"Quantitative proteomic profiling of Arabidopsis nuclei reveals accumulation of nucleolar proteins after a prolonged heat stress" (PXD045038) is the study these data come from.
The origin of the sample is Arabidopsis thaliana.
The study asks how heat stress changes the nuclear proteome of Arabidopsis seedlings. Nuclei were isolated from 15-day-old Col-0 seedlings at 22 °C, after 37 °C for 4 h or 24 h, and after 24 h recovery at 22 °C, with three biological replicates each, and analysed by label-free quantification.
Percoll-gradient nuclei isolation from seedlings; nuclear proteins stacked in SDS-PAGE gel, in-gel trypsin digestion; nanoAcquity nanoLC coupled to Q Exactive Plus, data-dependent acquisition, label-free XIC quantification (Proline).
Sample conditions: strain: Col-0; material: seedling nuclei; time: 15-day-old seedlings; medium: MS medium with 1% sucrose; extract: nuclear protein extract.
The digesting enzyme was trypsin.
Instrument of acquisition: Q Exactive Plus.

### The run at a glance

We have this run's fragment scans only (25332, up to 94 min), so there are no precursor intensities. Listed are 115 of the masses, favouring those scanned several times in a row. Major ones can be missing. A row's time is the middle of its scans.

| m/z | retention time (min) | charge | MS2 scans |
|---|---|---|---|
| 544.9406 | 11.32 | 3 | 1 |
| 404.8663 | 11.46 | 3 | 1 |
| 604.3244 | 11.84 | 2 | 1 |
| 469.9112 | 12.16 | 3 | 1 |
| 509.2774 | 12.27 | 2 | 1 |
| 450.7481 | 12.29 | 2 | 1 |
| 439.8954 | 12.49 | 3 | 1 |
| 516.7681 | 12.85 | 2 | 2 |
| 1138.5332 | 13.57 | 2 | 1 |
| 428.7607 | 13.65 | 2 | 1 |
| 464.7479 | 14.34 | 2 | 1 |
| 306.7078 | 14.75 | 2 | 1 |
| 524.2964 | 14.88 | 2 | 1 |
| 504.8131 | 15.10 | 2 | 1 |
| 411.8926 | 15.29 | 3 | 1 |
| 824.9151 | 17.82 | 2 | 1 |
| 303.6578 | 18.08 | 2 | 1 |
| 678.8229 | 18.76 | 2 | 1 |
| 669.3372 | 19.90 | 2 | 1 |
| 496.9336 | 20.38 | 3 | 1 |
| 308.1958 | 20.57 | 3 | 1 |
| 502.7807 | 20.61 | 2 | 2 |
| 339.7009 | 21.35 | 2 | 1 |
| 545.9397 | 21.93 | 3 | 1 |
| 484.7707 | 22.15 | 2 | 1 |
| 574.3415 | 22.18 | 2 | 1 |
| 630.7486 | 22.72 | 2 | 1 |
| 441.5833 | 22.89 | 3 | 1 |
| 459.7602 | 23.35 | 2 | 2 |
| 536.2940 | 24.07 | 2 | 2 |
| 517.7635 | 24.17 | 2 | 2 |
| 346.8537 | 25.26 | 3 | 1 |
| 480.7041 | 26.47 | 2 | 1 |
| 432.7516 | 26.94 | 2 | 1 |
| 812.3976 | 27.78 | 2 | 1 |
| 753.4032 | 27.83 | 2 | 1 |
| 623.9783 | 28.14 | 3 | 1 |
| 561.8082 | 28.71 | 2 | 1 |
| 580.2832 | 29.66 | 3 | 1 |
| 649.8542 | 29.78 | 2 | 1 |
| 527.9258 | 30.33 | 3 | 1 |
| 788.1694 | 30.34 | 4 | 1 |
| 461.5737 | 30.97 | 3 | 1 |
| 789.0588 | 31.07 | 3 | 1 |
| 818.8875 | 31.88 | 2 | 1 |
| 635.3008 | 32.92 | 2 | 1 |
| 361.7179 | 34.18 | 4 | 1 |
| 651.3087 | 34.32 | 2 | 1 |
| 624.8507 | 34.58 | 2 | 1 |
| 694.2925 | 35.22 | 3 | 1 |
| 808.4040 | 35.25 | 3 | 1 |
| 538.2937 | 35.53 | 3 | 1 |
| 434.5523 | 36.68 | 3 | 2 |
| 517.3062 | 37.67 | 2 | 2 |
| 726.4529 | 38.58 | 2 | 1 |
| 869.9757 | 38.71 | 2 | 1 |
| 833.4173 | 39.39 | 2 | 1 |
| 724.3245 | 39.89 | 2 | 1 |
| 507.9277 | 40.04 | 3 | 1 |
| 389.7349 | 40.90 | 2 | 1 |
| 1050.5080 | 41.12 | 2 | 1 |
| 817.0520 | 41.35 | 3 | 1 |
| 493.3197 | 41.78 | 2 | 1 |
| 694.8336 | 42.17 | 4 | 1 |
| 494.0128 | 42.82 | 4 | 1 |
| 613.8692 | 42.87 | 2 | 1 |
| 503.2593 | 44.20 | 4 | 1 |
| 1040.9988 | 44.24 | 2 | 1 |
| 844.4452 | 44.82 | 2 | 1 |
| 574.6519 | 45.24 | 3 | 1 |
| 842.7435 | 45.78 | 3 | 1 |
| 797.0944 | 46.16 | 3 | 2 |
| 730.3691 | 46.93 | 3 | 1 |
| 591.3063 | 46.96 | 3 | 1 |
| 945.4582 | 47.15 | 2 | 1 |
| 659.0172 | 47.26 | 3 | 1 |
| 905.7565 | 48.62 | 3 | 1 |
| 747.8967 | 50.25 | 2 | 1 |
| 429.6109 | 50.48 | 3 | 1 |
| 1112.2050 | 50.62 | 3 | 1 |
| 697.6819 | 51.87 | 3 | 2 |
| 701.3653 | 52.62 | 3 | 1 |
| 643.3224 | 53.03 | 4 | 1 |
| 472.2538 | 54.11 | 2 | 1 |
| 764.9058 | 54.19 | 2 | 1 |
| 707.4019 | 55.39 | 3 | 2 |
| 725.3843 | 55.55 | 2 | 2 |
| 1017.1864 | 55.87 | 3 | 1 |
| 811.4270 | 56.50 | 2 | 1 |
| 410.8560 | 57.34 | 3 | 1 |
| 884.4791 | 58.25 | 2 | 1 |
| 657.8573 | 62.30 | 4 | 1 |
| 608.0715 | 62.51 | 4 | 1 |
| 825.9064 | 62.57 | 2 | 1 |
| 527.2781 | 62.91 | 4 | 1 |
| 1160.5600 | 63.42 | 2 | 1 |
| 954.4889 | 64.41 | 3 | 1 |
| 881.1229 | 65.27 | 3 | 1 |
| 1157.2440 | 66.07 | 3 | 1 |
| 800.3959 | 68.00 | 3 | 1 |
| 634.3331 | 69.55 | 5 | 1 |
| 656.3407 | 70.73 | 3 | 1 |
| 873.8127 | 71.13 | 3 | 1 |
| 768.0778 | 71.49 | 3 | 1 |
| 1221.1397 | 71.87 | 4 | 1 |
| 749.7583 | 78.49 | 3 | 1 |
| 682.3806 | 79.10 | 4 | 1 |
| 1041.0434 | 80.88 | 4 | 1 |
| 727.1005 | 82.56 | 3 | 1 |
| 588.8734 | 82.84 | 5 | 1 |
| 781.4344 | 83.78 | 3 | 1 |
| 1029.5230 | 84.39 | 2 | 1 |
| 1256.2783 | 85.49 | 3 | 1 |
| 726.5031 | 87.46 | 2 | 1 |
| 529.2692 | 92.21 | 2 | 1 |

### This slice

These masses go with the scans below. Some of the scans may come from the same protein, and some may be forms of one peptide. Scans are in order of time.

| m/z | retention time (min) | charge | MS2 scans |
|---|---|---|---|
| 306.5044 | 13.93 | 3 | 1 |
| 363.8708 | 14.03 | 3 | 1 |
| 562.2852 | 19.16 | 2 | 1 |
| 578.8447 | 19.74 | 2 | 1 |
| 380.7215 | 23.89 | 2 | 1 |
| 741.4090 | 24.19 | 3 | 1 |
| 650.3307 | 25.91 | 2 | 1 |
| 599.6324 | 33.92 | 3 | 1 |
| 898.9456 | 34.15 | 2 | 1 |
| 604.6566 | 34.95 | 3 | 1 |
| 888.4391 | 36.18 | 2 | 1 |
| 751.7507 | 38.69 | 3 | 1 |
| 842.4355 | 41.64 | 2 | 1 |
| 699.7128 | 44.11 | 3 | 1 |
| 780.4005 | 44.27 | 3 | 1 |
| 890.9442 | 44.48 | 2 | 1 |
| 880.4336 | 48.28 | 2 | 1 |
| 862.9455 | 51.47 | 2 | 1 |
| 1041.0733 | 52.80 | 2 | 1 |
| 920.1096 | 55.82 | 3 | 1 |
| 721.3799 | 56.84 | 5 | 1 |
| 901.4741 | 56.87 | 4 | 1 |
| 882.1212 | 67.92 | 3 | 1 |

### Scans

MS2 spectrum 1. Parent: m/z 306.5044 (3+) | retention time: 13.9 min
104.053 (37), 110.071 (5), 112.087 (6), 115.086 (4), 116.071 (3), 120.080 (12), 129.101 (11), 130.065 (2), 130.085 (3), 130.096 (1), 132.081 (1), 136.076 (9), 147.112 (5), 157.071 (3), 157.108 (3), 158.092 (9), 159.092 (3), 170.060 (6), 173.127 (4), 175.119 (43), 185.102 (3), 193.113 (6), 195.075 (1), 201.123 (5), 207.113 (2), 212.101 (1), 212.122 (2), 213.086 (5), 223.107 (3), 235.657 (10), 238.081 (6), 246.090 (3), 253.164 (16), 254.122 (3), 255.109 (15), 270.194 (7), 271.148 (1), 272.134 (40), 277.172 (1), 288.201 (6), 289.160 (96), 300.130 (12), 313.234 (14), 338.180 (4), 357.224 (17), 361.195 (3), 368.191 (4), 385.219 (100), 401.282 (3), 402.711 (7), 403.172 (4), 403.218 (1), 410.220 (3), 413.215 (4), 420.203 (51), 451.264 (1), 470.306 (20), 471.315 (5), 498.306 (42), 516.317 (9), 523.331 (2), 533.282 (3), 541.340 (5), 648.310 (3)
Proposed peptide: IRDLMNR, near certain
Marked peaks:
104.053,imm M
112.087,imm R-NH3
157.108,y1-H2O
158.092,y1-NH3
175.119,y1
193.113,b3²⁺
246.090,int. MN
253.164,b2-NH3
270.194,b2
272.134,y2-NH3
289.160,y2
357.224,a3
368.191,b3-NH3
385.219,b3
402.711,y6²⁺
403.172,y3-NH3
420.203,y3
470.306,a4
498.306,b4
533.282,y4
648.310,y5

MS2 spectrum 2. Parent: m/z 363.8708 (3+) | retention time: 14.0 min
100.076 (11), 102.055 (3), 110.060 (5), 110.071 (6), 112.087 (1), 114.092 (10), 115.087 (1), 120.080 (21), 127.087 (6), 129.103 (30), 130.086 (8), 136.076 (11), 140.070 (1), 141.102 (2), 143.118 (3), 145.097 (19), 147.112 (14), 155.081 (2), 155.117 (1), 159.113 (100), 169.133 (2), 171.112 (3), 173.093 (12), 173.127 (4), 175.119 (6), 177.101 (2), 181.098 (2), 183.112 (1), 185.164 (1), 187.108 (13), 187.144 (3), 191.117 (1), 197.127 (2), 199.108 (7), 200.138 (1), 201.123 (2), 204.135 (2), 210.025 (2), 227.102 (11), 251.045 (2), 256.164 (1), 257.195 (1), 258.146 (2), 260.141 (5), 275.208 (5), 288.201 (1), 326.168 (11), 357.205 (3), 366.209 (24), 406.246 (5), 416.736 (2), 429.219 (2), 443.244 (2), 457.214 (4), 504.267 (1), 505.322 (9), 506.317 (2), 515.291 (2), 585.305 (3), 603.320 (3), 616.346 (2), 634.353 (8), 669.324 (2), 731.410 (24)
Proposed peptide: SVATPEVMKK, near certain
Marked peaks:
102.055,imm E
129.103,y1-H2O
130.086,y1-NH3
143.118,int. VA-CO
145.097,int. AT-CO
147.112,y1
155.081,int. AT-H2O
159.113,a2
171.112,int. VA
173.093,int. AT
181.098,int. TP-H2O
187.108,b2
199.108,int. TP
227.102,int. PE
257.195,y2-H2O
258.146,b3
260.141,int. MK
275.208,y2
326.168,int. PEV
357.205,y6-H2O²⁺
366.209,y6²⁺
406.246,y3
416.736,y7²⁺
443.244,y8-H2O²⁺
457.214,int. PEVM
505.322,y4
585.305,int. PEVMK
616.346,y5-H2O
634.353,y5
731.410,y6

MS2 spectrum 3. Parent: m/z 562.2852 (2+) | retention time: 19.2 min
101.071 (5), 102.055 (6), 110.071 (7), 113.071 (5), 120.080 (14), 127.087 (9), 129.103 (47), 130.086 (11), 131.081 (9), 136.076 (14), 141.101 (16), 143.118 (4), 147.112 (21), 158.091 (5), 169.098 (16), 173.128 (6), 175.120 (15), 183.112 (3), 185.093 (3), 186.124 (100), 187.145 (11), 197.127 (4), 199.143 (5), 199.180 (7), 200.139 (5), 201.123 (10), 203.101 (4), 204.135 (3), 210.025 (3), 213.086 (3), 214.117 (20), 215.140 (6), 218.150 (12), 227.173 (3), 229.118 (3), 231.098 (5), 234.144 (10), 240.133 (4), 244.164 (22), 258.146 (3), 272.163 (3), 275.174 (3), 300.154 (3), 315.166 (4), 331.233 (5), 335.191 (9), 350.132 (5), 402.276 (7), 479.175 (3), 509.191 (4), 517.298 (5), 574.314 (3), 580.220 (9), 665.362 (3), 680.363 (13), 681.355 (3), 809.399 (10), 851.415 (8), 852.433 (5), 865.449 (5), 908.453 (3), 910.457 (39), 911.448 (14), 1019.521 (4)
Proposed peptide: NSLEYEIGAK, near certain
Marked peaks:
102.055,imm E
129.103,y1-H2O
130.086,y1-NH3
136.076,imm Y
147.112,y1
200.139,y2-H2O
201.123,y2-NH3
218.150,y2
258.146,y3-NH3
275.174,y3
315.166,b3
517.298,y5
680.363,y6
809.399,y7

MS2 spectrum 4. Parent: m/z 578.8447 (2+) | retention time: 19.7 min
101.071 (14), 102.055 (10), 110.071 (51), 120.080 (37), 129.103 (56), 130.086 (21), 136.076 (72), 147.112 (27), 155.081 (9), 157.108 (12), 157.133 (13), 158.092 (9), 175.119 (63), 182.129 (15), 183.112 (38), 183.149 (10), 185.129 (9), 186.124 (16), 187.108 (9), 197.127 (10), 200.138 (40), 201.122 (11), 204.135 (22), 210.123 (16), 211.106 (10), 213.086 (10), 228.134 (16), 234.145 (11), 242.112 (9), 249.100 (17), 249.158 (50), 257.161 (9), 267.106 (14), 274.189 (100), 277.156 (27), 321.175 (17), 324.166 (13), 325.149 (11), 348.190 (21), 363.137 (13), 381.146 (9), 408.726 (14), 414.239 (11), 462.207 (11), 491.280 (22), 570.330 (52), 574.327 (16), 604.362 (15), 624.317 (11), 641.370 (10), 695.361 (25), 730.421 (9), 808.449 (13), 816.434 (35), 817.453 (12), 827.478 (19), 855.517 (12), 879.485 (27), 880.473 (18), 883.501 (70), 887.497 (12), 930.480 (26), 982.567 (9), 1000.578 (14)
Proposed peptide: RIGAATALEVR, near certain
Marked peaks:
102.055,imm E
157.108,y1-H2O
158.092,y1-NH3
175.119,y1
257.161,y2-NH3
274.189,y2
277.156,b6-NH3²⁺
570.330,b6
641.370,b7
883.501,b9
887.497,y9
982.567,b10
1000.578,y10

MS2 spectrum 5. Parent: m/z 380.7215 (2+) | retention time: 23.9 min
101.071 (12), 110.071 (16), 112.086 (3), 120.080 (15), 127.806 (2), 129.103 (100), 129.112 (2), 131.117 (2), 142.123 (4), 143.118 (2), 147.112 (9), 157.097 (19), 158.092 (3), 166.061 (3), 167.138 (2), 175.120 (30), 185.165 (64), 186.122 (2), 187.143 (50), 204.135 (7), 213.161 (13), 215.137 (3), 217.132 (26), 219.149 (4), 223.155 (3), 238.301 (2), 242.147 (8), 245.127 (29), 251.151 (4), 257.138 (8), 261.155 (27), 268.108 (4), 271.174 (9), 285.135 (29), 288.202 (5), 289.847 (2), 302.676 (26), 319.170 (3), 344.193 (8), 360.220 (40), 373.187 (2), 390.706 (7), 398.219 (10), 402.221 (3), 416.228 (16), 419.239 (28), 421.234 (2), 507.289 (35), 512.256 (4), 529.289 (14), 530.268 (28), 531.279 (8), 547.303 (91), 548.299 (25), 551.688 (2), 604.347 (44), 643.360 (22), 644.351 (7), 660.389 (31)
Proposed peptide: GVPFVGGK, near certain
Marked peaks:
120.080,imm F
129.103,a2
147.112,y1
157.097,b2
186.122,y2-H2O
204.135,y2
261.155,y3
302.676,y6²⁺
344.193,int. VPF
360.220,y4
507.289,y5
604.347,y6

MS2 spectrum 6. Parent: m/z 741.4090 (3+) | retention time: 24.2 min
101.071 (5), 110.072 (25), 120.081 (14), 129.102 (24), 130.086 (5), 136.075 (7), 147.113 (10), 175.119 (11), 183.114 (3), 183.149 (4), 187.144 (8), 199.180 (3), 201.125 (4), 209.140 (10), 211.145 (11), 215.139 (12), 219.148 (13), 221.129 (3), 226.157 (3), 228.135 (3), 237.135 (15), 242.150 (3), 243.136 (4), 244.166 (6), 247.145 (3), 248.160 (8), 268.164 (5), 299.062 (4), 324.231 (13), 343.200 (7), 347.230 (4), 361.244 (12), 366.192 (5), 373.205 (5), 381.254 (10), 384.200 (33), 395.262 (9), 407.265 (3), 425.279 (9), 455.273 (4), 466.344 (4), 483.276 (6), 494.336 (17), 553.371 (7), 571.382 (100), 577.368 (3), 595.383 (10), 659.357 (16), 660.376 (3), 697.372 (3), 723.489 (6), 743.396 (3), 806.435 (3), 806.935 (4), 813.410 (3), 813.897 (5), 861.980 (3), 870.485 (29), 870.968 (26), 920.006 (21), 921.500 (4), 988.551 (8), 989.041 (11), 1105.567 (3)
Proposed peptide: FVHVGSAGVTRPERPGLDLSK, very likely
Marked peaks:
110.072,imm H
120.081,imm F
129.102,y1-H2O
130.086,y1-NH3
147.113,y1
219.148,a2
228.135,int. AGV
247.145,b2
268.164,int. PGL
347.230,y3
366.192,b3-H2O
384.200,b3
483.276,b4
870.485,y17²⁺
920.006,y18²⁺
988.551,y19²⁺

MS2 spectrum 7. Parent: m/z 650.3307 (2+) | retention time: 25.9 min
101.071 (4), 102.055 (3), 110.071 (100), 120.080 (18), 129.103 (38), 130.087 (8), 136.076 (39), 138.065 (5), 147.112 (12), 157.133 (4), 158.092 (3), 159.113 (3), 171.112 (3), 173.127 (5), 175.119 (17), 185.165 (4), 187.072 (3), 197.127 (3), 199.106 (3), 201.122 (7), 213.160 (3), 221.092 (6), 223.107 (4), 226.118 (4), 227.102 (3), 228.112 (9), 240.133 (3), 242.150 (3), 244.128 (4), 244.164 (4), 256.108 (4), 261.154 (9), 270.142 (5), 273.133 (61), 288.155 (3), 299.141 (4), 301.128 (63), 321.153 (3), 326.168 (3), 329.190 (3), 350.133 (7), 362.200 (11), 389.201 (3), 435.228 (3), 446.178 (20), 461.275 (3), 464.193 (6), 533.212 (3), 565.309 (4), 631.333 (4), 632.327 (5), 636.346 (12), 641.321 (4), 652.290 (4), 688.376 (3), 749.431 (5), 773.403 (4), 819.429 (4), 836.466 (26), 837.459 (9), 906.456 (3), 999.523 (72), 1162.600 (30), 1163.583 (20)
Proposed peptide: HYYSIAINYR, near certain
Marked peaks:
110.071,imm H
136.076,imm Y
158.092,y1-NH3
173.127,int. SI-CO
175.119,y1
201.122,int. SI
273.133,a2
301.128,b2
321.153,y2-NH3
446.178,b3-H2O
464.193,b3
533.212,b4-H2O
565.309,y4
636.346,y5
641.321,precursor-H2O²⁺
749.431,y6
819.429,y7-NH3
836.466,y7
999.523,y8
1162.600,y9

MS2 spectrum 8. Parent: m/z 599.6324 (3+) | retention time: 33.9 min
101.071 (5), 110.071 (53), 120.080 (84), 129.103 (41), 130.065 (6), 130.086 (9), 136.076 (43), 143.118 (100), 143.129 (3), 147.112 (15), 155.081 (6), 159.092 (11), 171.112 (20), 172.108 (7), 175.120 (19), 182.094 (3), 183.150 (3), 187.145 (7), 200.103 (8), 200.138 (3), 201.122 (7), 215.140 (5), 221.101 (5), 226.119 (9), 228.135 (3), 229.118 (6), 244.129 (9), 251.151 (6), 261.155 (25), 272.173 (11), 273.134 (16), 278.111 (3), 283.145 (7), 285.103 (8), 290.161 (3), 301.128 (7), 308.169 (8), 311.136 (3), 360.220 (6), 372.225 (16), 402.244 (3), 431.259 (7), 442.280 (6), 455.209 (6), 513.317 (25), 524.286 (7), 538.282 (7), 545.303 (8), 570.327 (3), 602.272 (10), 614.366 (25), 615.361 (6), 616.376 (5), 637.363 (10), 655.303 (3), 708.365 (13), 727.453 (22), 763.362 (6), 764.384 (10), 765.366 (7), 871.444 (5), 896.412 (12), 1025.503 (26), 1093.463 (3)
Proposed peptide: GLFGIHM[Oxidation]PGYYNAVNK, near certain
Marked peaks:
110.071,imm H
120.080,imm F
129.103,y1-H2O
130.086,y1-NH3
136.076,imm Y
143.118,a2
147.112,y1
155.081,int. PG
171.112,b2
244.129,y2-NH3
251.151,int. IH
261.155,y2
278.111,int. YN
308.169,int. GIH
360.220,y3
431.259,y4
455.209,int. GIHM[Oxidation]
545.303,y5
655.303,y11²⁺
708.365,y6
1025.503,y9

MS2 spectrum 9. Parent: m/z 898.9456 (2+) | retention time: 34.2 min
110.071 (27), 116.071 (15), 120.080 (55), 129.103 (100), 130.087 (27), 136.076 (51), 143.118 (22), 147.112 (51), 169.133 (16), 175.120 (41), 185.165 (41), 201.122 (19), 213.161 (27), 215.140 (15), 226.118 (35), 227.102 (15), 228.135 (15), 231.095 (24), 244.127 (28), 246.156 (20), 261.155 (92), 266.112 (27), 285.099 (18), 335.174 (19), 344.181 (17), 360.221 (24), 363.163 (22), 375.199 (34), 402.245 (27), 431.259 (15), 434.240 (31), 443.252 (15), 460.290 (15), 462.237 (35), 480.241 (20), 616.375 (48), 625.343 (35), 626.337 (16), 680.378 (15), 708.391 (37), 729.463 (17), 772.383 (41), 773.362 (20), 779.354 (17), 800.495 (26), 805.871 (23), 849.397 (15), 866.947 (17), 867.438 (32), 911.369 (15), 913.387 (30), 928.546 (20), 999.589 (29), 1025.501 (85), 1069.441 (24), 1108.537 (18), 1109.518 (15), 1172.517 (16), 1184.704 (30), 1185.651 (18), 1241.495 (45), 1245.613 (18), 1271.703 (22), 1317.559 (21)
Same neutral mass as scan 8, at another charge and at about the same time. Recurring here: scan 8's y1, y2, y3, y4 and y9.
Proposed peptide: GLFGIHM[Oxidation]PGYYNAVNK, very likely
Marked peaks:
110.071,imm H
120.080,imm F
129.103,y1-H2O
130.087,y1-NH3
136.076,imm Y
143.118,a2
147.112,y1
244.127,y2-NH3
261.155,y2
360.221,y3
375.199,b4
431.259,y4
625.343,b6
772.383,b7
866.947,precursor-CH4SO²⁺
1025.501,y9
1108.537,y10-CH4SO

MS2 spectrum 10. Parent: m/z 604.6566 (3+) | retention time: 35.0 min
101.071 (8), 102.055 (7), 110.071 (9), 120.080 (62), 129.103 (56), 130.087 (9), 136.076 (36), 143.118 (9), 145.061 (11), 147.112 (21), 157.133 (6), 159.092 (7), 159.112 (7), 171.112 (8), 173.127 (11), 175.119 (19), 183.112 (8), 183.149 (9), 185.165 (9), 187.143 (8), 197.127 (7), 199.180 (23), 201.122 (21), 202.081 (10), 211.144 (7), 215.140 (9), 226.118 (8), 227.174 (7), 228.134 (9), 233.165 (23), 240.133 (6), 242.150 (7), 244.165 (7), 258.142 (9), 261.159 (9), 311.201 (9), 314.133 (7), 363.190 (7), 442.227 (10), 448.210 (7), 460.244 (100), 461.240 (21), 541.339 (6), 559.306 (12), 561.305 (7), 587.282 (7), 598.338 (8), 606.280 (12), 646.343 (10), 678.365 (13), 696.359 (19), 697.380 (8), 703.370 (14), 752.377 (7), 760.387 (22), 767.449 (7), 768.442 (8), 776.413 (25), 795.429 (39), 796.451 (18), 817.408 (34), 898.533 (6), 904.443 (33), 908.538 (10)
Proposed peptide: KYFIGSVLSGGGSVPSEK, near certain
Marked peaks:
102.055,imm E
120.080,imm F
129.103,y1-H2O
130.087,y1-NH3
136.076,imm Y
143.118,int. IG-CO
145.061,int. GS
147.112,y1
171.112,int. IG
183.112,int. LS-H2O
197.127,int. VP
201.122,int. LS
233.165,int. FI-CO
258.142,y2-H2O
261.159,int. FI
314.133,int. PSE
363.190,y3
442.227,y4-H2O
460.244,y4
559.306,y5
646.343,y6
678.365,b6-H2O
696.359,b6
703.370,y7
752.377,y16-NH3²⁺
760.387,y8
767.449,a7
795.429,b7
817.408,y9
904.443,y10
908.538,b8

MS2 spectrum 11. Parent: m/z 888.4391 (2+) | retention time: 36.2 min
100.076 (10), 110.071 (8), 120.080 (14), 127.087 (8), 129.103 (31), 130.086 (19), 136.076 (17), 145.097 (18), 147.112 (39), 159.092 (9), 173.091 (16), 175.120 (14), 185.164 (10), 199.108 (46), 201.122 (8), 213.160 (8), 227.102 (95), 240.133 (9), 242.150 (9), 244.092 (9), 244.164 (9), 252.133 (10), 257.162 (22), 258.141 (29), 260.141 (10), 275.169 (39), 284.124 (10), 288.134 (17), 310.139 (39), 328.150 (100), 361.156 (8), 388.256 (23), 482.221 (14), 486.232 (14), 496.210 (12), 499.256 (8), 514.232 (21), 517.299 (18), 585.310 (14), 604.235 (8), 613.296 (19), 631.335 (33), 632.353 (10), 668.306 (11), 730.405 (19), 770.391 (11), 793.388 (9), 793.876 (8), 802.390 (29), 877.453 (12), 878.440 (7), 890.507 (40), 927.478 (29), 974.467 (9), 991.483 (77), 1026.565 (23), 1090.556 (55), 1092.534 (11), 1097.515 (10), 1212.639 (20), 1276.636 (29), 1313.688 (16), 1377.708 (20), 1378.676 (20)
Proposed peptide: ATPETWVNM[Oxidation]VNEIQK, near certain
Marked peaks:
129.103,y1-H2O
130.086,y1-NH3
145.097,a2
147.112,y1
159.092,imm W
173.091,b2
199.108,int. TP
227.102,int. PE
242.150,a3
244.092,int. NE
252.133,b3-H2O
257.162,y2-H2O
258.141,y2-NH3
260.141,int. TW-CO
275.169,y2
288.134,int. TW
310.139,int. TPE-H2O
328.150,int. TPE
388.256,y3
482.221,b5-H2O
514.232,int. PETW
517.299,y4
613.296,int. PETWV
631.335,y5
668.306,b6-H2O
730.405,y6
770.391,y13-CH4SO²⁺
793.388,y13-H2O²⁺
793.876,y13-NH3²⁺
802.390,y13²⁺
877.453,y7
974.467,y8-NH3
991.483,y8
1090.556,y9
1212.639,y10-CH4SO
1276.636,y10
1313.688,y11-CH4SO
1377.708,y11

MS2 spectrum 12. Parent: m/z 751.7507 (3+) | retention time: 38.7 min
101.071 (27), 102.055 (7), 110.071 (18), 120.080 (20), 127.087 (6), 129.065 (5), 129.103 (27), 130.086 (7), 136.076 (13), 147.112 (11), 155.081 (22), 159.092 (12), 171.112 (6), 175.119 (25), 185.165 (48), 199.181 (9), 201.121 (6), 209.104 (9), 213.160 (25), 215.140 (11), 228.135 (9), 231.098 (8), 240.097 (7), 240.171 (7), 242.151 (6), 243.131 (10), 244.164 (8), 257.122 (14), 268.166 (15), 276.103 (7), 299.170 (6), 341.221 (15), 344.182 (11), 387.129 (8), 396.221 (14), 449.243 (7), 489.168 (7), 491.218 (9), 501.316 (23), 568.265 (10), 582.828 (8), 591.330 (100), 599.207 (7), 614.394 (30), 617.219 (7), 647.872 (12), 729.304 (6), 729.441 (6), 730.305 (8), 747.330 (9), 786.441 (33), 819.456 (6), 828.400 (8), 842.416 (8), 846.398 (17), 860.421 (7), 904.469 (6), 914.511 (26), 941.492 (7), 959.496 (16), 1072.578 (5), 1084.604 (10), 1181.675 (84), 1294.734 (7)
Proposed peptide: IVQQM[Oxidation]TEIIPGLQGDLPTKR, near certain
Marked peaks:
101.071,imm Q
102.055,imm E
127.087,int. PG-CO
155.081,int. PG
171.112,int. GL
175.119,y1
185.165,a2
213.160,b2
215.140,int. EI-CO
228.135,int. VQ
231.098,int. TE
242.151,int. LQ
243.131,int. EI
257.122,int. QQ
268.166,int. IPG
276.103,int. QM[Oxidation]
299.170,int. GLQ
341.221,b3
344.182,int. TEI
396.221,int. PGLQ
449.243,y8-NH3²⁺
491.218,int. M[Oxidation]TEI
501.316,y4
582.828,y11-NH3²⁺
591.330,y11²⁺
614.394,y5
647.872,y12²⁺
786.441,y7
819.456,y15²⁺
828.400,b7-H2O
846.398,b7
914.511,y8
941.492,b8-H2O
959.496,b8
1072.578,b9
1084.604,y10
1181.675,y11
1294.734,y12

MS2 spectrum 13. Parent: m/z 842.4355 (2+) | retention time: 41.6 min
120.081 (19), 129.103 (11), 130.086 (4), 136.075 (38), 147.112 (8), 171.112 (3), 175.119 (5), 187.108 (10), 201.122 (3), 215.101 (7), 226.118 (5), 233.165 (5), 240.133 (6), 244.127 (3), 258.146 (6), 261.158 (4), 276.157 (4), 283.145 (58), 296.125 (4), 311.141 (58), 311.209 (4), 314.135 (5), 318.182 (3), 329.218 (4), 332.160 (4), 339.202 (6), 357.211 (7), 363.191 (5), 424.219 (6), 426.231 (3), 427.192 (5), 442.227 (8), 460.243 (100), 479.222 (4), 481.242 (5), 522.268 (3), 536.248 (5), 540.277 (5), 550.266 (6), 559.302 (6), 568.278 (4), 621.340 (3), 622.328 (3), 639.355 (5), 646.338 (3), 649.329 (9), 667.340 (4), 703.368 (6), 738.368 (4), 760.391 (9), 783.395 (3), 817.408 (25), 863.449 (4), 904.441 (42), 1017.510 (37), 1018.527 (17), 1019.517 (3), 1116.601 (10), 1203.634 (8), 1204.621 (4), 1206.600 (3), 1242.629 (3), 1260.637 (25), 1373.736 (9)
Compared with scan 10, the neutral mass is about 128.09 Da lighter. Shared peaks include that scan's y3, y4, y5, y6, y7, y8, y9 and y10. Shifted by that mass: that scan's b6 to 568.278 (b5 here), b7 to 667.340 (b6 here).
Proposed peptide: YFIGSVLSGGGSVPSEK, near certain
Marked peaks:
120.081,imm F
129.103,y1-H2O
130.086,y1-NH3
136.075,imm Y
147.112,y1
171.112,int. IG
187.108,int. SV
201.122,int. LS
233.165,int. FI-CO
258.146,y2-H2O
261.158,int. FI
276.157,y2
283.145,a2
296.125,int. PSE-H2O
311.141,b2
314.135,int. PSE
318.182,int. FIG
363.191,y3
424.219,b3
442.227,y4-H2O
460.243,y4
481.242,b4
550.266,b5-H2O
559.302,y5
568.278,b5
639.355,a6
646.338,y6
649.329,b6-H2O
667.340,b6
703.368,y7
760.391,y8
817.408,y9
904.441,y10
1017.510,y11
1116.601,y12
1203.634,y13
1206.600,b13-H2O
1242.629,y14-H2O
1260.637,y14
1373.736,y15

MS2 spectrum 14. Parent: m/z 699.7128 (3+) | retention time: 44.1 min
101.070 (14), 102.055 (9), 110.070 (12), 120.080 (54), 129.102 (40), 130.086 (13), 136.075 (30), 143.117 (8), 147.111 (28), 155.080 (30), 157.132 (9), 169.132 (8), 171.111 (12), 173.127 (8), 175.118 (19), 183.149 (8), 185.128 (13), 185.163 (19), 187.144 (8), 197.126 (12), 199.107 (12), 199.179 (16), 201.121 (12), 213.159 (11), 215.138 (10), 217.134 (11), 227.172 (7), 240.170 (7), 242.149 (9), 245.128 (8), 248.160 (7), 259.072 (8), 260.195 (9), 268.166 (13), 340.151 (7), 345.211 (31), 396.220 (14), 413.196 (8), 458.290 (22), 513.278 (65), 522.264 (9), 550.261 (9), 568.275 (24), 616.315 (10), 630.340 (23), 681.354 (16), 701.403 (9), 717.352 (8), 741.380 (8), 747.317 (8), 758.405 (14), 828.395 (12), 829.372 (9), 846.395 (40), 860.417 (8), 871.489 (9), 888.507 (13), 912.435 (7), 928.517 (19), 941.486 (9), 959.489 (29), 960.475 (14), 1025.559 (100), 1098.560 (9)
Against scan 12, this peptide measures about 156.11 Da lighter. Recurring here: that scan's b2, b7 and b8. Shifted by that mass: scan 12's y4 to 345.211 (y3 here), y5 to 458.290 (y4 here), y7 to 630.340 (y6 here), y8 to 758.405 (y7 here), y11 to 1025.559 (y10 here).
Proposed peptide: IVQQM[Oxidation]TEIIPGLQGDLPTK, near certain
Marked peaks:
101.070,imm Q
102.055,imm E
129.102,y1-H2O
130.086,y1-NH3
143.117,int. GL-CO
147.111,y1
155.080,int. PG
171.111,int. GL
185.163,a2
199.107,int. PT
199.179,int. II-CO
213.159,b2
227.172,int. II
242.149,int. LQ
248.160,y2
268.166,int. IPG
345.211,y3
396.220,int. PGLQ
458.290,y4
513.278,y10²⁺
616.315,b5
630.340,y6
717.352,b6
741.380,y7-NH3
758.405,y7
828.395,b7-H2O
829.372,b7-NH3
846.395,b7
871.489,y8
928.517,y9
941.486,b8-H2O
959.489,b8
1025.559,y10

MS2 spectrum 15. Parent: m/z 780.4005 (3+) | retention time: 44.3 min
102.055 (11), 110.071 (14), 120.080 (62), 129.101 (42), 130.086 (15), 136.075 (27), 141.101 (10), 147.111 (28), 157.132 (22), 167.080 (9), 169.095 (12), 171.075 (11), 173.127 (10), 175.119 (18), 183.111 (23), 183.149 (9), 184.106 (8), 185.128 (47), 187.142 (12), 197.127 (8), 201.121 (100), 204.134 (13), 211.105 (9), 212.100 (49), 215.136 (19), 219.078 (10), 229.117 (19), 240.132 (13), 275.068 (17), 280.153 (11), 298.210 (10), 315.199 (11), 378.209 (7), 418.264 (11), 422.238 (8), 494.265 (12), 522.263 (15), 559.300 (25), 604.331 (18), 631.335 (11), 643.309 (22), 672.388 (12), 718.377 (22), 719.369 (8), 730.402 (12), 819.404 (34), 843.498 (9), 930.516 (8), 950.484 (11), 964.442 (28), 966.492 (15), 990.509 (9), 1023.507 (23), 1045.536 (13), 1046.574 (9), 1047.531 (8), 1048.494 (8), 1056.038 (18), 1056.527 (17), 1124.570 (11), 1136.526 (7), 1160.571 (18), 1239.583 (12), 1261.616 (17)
Proposed peptide: EVPNPIHLTVDTGFTNGEGTIK, near certain
Marked peaks:
102.055,a1
110.071,imm H
120.080,imm F
129.101,y1-H2O
130.086,y1-NH3
147.111,y1
201.121,a2
211.105,b2-H2O
229.117,b2
418.264,y4
422.238,int. PNPI
559.300,int. PNPIH
604.331,y6
718.377,y7
819.404,y8
950.484,y18²⁺
966.492,y9
1023.507,y10
1047.531,y20-NH3²⁺
1056.038,y20²⁺
1124.570,y11
1239.583,y12
Probable co-eluting peptide: IALTDNSIVDQALGK/2 at m/z 779.43, with b2 185.128, y2 204.134, b3 298.210, y6 631.335, y7 730.402, y9 930.516

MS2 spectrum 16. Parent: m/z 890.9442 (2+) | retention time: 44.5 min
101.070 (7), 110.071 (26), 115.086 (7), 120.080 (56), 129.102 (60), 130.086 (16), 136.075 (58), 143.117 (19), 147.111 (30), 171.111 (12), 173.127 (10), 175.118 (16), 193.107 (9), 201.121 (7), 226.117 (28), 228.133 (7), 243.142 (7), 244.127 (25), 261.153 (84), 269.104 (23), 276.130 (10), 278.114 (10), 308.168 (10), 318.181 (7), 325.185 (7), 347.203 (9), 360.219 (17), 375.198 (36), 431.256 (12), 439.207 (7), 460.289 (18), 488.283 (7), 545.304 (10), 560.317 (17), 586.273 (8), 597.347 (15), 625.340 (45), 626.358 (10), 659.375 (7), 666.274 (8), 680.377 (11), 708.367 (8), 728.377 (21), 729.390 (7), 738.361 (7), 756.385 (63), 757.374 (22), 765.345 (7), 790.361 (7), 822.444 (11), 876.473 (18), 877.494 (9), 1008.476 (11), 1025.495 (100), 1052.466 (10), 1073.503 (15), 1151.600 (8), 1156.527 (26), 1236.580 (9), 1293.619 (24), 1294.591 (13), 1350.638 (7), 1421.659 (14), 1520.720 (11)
Compared with scan 8, this peptide measures about 16.00 Da lighter. Recurring here: that scan's b2, y1, y2, y3, y4, y5, y6 and y9.
Proposed peptide: GLFGIHMPGYYNAVNK, near certain
Marked peaks:
110.071,imm H
120.080,imm F
129.102,y1-H2O
130.086,y1-NH3
136.075,imm Y
143.117,a2
147.111,y1
171.111,b2
243.142,y2-H2O
244.127,y2-NH3
261.153,y2
269.104,int. HM
308.168,int. GIH
318.181,b3
347.203,a4
360.219,y3
375.198,b4
431.256,y4
439.207,int. GIHM
460.289,a5
488.283,b5
545.304,y5
597.347,a6
625.340,b6
708.367,y6
738.361,b7-H2O
756.385,b7
1008.476,y9-NH3
1025.495,y9
1073.503,b10
1156.527,y10
1236.580,b11
1293.619,y11
1350.638,b12
1421.659,b13
1520.720,b14

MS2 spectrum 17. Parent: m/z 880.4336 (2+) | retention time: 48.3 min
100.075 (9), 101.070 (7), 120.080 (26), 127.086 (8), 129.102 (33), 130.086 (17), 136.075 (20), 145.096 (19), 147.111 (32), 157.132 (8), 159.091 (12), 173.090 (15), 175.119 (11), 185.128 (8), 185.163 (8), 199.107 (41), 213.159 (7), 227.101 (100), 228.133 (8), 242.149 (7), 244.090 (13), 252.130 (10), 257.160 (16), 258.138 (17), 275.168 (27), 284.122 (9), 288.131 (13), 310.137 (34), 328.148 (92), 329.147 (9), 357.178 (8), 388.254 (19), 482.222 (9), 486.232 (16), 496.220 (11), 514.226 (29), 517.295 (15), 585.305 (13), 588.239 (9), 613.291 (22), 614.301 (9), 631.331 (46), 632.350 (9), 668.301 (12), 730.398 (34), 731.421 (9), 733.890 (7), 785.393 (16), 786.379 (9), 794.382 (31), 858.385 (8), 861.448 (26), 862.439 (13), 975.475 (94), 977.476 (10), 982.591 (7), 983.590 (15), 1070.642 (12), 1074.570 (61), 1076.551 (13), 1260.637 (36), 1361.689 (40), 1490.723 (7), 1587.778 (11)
Against scan 11, the neutral mass is about 16.01 Da lighter. Shared peaks include that scan's b2, y1, y2, y3, y4, y5 and y6. Moved by the same mass, divided by the ion's charge: that scan's y7 to 861.448, y8 to 975.475, y10 to 1260.637, y11 to 1361.689, y13²⁺ to 794.382.
Proposed peptide: ATPETWVNMVNEIQK, near certain
Marked peaks:
101.070,imm Q
129.102,y1-H2O
130.086,y1-NH3
145.096,a2
147.111,y1
159.091,imm W
173.090,b2
199.107,int. TP
227.101,int. PE
242.149,a3
244.090,int. NE
252.130,b3-H2O
257.160,y2-H2O
258.138,y2-NH3
275.168,y2
288.131,int. TW
310.137,int. TPE-H2O
328.148,int. TPE
388.254,y3
482.222,b5-H2O
514.226,int. PETW
517.295,y4
613.291,int. PETWV
614.301,y5-NH3
631.331,y5
668.301,b6-H2O
730.398,y6
785.393,b7
794.382,y13²⁺
861.448,y7
975.475,y8
1074.570,y9
1260.637,y10
1361.689,y11
1490.723,y12
1587.778,y13

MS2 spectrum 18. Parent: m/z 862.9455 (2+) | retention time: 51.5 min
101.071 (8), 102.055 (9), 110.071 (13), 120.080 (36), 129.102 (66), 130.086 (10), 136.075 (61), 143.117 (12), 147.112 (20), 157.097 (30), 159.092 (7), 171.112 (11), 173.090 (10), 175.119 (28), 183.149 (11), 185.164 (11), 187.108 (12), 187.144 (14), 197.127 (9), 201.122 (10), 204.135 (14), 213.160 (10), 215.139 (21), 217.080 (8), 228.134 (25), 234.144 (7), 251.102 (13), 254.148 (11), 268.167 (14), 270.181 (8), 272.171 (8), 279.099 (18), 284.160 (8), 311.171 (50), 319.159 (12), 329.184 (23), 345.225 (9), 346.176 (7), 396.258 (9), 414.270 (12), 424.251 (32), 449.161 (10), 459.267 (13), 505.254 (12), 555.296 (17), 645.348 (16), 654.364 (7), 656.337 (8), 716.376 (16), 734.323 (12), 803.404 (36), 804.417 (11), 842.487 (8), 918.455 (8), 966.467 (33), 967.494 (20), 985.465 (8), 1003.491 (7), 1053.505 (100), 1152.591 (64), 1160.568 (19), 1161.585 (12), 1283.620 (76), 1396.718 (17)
Proposed peptide: GVATIMVSYSAWNGLR, near certain
Marked peaks:
129.102,a2
136.075,imm Y
143.117,int. VA-CO
157.097,b2
159.092,imm W
171.112,int. VA
173.090,int. AT
175.119,y1
187.108,int. VS
187.144,int. TI-CO
197.127,int. TI-H2O
215.139,int. TI
228.134,b3
251.102,int. SY
311.171,b4-H2O
329.184,b4
345.225,y3
424.251,b5-H2O
459.267,y4
555.296,b6-H2O
645.348,y5
654.364,b7-H2O
716.376,y6
803.404,y7
966.467,y8
1053.505,y9
1152.591,y10
1283.620,y11
1396.718,y12

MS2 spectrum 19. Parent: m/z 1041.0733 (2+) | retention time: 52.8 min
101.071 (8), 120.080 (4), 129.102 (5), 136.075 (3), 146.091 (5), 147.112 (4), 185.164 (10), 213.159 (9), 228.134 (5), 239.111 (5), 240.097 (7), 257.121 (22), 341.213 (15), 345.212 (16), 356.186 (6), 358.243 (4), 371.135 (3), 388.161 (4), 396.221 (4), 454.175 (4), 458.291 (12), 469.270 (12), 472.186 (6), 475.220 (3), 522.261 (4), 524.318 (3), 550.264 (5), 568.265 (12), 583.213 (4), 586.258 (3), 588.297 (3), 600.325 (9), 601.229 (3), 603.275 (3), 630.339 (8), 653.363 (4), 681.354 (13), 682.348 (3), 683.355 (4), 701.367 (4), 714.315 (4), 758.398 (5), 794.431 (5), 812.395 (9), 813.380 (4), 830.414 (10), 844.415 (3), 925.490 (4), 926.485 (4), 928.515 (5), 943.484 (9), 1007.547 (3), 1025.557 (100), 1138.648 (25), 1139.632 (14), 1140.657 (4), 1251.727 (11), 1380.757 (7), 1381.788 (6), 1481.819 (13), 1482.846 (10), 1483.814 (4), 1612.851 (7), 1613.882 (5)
Relative to scan 14, this peptide measures about 15.98 Da lighter. Shared peaks include scan 14's b2, y1, y3, y4, y6, y7, y9 and y10. Moved by the same mass: that scan's b5 to 600.325, b6 to 701.367, b7 to 830.414, b8 to 943.484.
Proposed peptide: IVQQMTEIIPGLQGDLPTK, near certain
Marked peaks:
101.071,imm Q
129.102,y1-H2O
147.112,y1
185.164,a2
213.159,b2
228.134,int. VQ
257.121,int. QQ
341.213,b3
345.212,y3
388.161,int. QQM
396.221,int. PGLQ
458.291,y4
469.270,b4
475.220,int. MTEI
600.325,b5
630.339,y6
683.355,b6-H2O
701.367,b6
758.398,y7
812.395,b7-H2O
813.380,b7-NH3
830.414,b7
925.490,b8-H2O
926.485,y17-NH3²⁺
928.515,y9
943.484,b8
1007.547,y10-H2O
1025.557,y10
1138.648,y11
1251.727,y12
1380.757,y13
1481.819,y14
1612.851,y15

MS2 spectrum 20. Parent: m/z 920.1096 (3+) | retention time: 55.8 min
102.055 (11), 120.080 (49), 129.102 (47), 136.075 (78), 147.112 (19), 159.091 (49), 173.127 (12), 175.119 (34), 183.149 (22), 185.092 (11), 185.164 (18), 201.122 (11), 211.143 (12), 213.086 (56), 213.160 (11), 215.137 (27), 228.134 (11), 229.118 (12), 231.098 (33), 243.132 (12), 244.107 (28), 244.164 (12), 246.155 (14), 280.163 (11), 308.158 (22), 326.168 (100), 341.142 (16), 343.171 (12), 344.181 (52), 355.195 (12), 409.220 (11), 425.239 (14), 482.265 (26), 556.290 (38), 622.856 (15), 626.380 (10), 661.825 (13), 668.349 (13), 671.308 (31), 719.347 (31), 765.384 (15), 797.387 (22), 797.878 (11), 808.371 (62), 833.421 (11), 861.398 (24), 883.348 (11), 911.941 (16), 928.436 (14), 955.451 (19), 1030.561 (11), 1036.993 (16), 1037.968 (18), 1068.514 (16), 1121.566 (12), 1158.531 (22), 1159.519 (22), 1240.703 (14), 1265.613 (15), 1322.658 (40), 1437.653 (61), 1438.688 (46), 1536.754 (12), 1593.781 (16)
Proposed peptide: ETIVGWYSTGAGVN[Deamidated]GGSSLIHDFYAR, near certain
Marked peaks:
102.055,a1
120.080,imm F
136.075,imm Y
159.091,imm W
173.127,int. SL-CO
175.119,y1
185.164,int. IV-CO
201.122,int. SL
213.086,b2-H2O
213.160,int. IV
228.134,int. AGV
231.098,b2
244.107,int. GW
246.155,y2
326.168,b3-H2O
344.181,b3
409.220,y3
425.239,b4-H2O
482.265,b5-H2O
556.290,y4
661.825,y12²⁺
668.349,b6-H2O
671.308,y5
719.347,y13²⁺
797.387,y15²⁺
808.371,y6
911.941,y18²⁺
955.451,y19²⁺
1036.993,y20²⁺
1121.566,y9
1158.531,y22²⁺
1265.613,y11
1322.658,y12
1437.653,y13
1536.754,y14
1593.781,y15

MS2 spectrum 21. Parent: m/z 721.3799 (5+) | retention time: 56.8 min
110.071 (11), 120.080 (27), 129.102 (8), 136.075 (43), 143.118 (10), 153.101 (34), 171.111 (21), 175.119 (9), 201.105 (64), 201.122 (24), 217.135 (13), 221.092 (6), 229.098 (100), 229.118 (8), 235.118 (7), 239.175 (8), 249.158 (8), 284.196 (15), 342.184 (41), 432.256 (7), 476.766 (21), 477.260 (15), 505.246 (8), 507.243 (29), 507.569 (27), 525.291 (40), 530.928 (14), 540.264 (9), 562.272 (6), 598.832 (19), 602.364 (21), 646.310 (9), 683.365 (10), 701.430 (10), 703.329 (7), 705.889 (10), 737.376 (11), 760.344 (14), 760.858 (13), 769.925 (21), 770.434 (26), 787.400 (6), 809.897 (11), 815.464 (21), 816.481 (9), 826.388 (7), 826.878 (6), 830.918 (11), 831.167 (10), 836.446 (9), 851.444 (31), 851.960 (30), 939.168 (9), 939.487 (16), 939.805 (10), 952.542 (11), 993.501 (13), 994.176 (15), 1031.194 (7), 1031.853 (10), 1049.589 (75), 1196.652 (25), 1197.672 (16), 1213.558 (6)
Proposed peptide: LGIPMIYGIDAVHGHNNVYGATIFPHNVGLGVTR, near certain
Marked peaks:
110.071,imm H
120.080,imm F
136.075,imm Y
143.118,a2
153.101,b2-H2O
171.111,b2
175.119,y1
201.105,int. PM-CO
201.122,int. VT
221.092,int. YG
229.098,int. PM
229.118,int. ID
235.118,int. PH
284.196,b3
342.184,int. IPM
432.256,y4
476.766,y9²⁺
505.246,int. PMIY
525.291,y10²⁺
562.272,int. PMIYG
598.832,y11²⁺
602.364,y6
701.430,y7
705.889,y13²⁺
769.925,y15²⁺
770.434,b7-H2O
787.400,y22³⁺
815.464,y8
851.444,y16²⁺
939.168,y27³⁺
952.542,y9
993.501,y28³⁺
1031.194,y29³⁺
1049.589,y10
1196.652,y11

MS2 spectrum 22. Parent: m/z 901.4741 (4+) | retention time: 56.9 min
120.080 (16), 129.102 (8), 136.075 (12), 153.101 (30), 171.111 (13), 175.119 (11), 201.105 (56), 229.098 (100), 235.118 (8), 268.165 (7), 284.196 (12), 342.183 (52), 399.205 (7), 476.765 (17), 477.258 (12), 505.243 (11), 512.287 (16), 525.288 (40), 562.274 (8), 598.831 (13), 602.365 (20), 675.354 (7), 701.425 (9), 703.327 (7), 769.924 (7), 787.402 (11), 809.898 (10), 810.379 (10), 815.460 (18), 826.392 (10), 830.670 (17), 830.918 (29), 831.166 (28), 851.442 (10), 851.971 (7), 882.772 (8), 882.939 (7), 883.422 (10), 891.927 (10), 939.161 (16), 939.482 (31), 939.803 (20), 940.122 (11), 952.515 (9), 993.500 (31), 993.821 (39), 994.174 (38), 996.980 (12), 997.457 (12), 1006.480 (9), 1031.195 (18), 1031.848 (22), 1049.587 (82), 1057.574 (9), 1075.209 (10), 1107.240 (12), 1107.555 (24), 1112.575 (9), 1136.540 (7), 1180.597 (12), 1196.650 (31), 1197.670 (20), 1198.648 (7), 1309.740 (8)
The same neutral mass as scan 21, in a different charge state and at about the same time. Shared peaks include scan 21's y11, y11²⁺, y15²⁺, y16²⁺, y22³⁺, y27³⁺, y28³⁺ and y29³⁺.
Proposed peptide: LGIPMIYGIDAVHGHNNVYGATIFPHNVGLGVTR, very likely
Marked peaks:
120.080,imm F
136.075,imm Y
153.101,b2-H2O
171.111,b2
175.119,y1
201.105,int. PM-CO
229.098,int. PM
235.118,int. PH
268.165,int. GIP
284.196,b3
342.183,int. IPM
399.205,int. GIPM
476.765,y9²⁺
505.243,int. PMIY
512.287,b5
525.288,y10²⁺
598.831,y11²⁺
602.365,y6
675.354,int. PMIYGI
701.425,y7
769.924,y15²⁺
787.402,y22³⁺
815.460,y8
830.670,y31⁴⁺
830.918,y31⁴⁺ isotope
831.166,y31⁴⁺ 2nd isotope
851.442,y16²⁺
939.161,y27³⁺
952.515,y9
993.500,y28³⁺
1031.195,y29³⁺
1049.587,y10
1107.240,y31³⁺
1180.597,y22²⁺
1196.650,y11
1309.740,y12

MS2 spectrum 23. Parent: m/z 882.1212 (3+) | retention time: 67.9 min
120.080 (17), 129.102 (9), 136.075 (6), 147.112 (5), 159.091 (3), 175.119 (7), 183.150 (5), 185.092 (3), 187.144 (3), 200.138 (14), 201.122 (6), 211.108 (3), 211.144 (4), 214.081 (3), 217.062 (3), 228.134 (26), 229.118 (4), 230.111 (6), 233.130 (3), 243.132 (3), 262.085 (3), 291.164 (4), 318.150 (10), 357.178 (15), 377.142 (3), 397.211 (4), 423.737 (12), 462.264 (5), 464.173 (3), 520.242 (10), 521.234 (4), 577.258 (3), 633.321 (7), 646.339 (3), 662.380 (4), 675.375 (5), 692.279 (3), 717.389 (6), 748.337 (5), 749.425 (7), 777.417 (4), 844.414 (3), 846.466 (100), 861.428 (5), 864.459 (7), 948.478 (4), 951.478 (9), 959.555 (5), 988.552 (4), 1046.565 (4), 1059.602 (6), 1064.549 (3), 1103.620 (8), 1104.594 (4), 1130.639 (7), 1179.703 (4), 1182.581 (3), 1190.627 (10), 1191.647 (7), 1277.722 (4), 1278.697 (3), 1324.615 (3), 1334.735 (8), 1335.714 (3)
Proposed peptide: VKFTMGLFEEPLADLSFANQLGSK selected as M+2, very likely
Marked peaks:
120.080,imm F
129.102,y1-H2O
147.112,y1
211.144,b2-NH3
291.164,y3
646.339,y6
717.389,y7
777.417,b7
864.459,y8
951.478,y9
1046.565,y10-H2O
1064.549,y10
1182.581,b10

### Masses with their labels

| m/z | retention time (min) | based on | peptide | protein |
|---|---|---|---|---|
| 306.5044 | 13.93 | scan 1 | IRDLMNR | BGLC1 |
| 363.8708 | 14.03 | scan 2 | SVATPEVMKK | BGLC1 |
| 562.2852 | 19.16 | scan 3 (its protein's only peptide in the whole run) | NSLEYEIGAK | hypothetical protein (A0A7G2ETX9) (rests on one peptide) |
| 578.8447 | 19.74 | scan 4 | RIGAATALEVR | BGLC1 |
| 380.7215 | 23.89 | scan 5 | GVPFVGGK | BGLC1 |
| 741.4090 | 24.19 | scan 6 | FVHVGSAGVTRPERPGLDLSK | NAD(P)-binding Rossmann-fold superfamily protein (F4JRN8) |
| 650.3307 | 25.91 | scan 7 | HYYSIAINYR | RPN11 |
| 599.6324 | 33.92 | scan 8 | GLFGIHM[Oxidation]PGYYNAVNK | BGLC1 |
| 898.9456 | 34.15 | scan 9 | GLFGIHM[Oxidation]PGYYNAVNK | BGLC1 |
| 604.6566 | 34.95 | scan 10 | KYFIGSVLSGGGSVPSEK | BGLC1 |
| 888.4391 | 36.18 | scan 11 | ATPETWVNM[Oxidation]VNEIQK | BGLC1 |
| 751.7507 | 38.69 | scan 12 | IVQQM[Oxidation]TEIIPGLQGDLPTKR | BGLC1 |
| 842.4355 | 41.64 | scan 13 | YFIGSVLSGGGSVPSEK | BGLC1 |
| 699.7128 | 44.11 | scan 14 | IVQQM[Oxidation]TEIIPGLQGDLPTK | BGLC1 |
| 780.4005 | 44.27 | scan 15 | EVPNPIHLTVDTGFTNGEGTIK | TIF3F1 |
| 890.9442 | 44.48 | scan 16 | GLFGIHMPGYYNAVNK | BGLC1 |
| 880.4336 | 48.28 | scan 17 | ATPETWVNMVNEIQK | BGLC1 |
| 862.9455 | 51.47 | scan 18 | GVATIMVSYSAWNGLR | BGLC1 |
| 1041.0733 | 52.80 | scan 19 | IVQQMTEIIPGLQGDLPTK | BGLC1 |
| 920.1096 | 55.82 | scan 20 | ETIVGWYSTGAGVN[Deamidated]GGSSLIHDFYAR | TIF3F1 |
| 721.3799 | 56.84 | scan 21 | LGIPMIYGIDAVHGHNNVYGATIFPHNVGLGVTR | BGLC1 |
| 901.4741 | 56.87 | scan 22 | LGIPMIYGIDAVHGHNNVYGATIFPHNVGLGVTR | BGLC1 |
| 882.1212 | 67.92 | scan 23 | VKFTMGLFEEPLADLSFANQLGSK selected as M+2 | BGLC1 |

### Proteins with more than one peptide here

- Scans 1, 2, 4, 5, 8, 9, 10, 11, 12, 13, 14, 16, 17, 18, 19, 21, 22 and 23: 13 peptides of Glycosyl hydrolase family protein (BGLC1, A0A1P8BG25). These scans cover residues 115-121, 137-178, 185-218, 225-235, 268-287, 289-296, 327-358 and 450-473 of its 702 residues.
- Scans 15 and 20: 2 peptides of Eukaryotic translation initiation factor 3 subunit F (TIF3F1, O04202). These scans cover residues 104-151 of its 293 residues.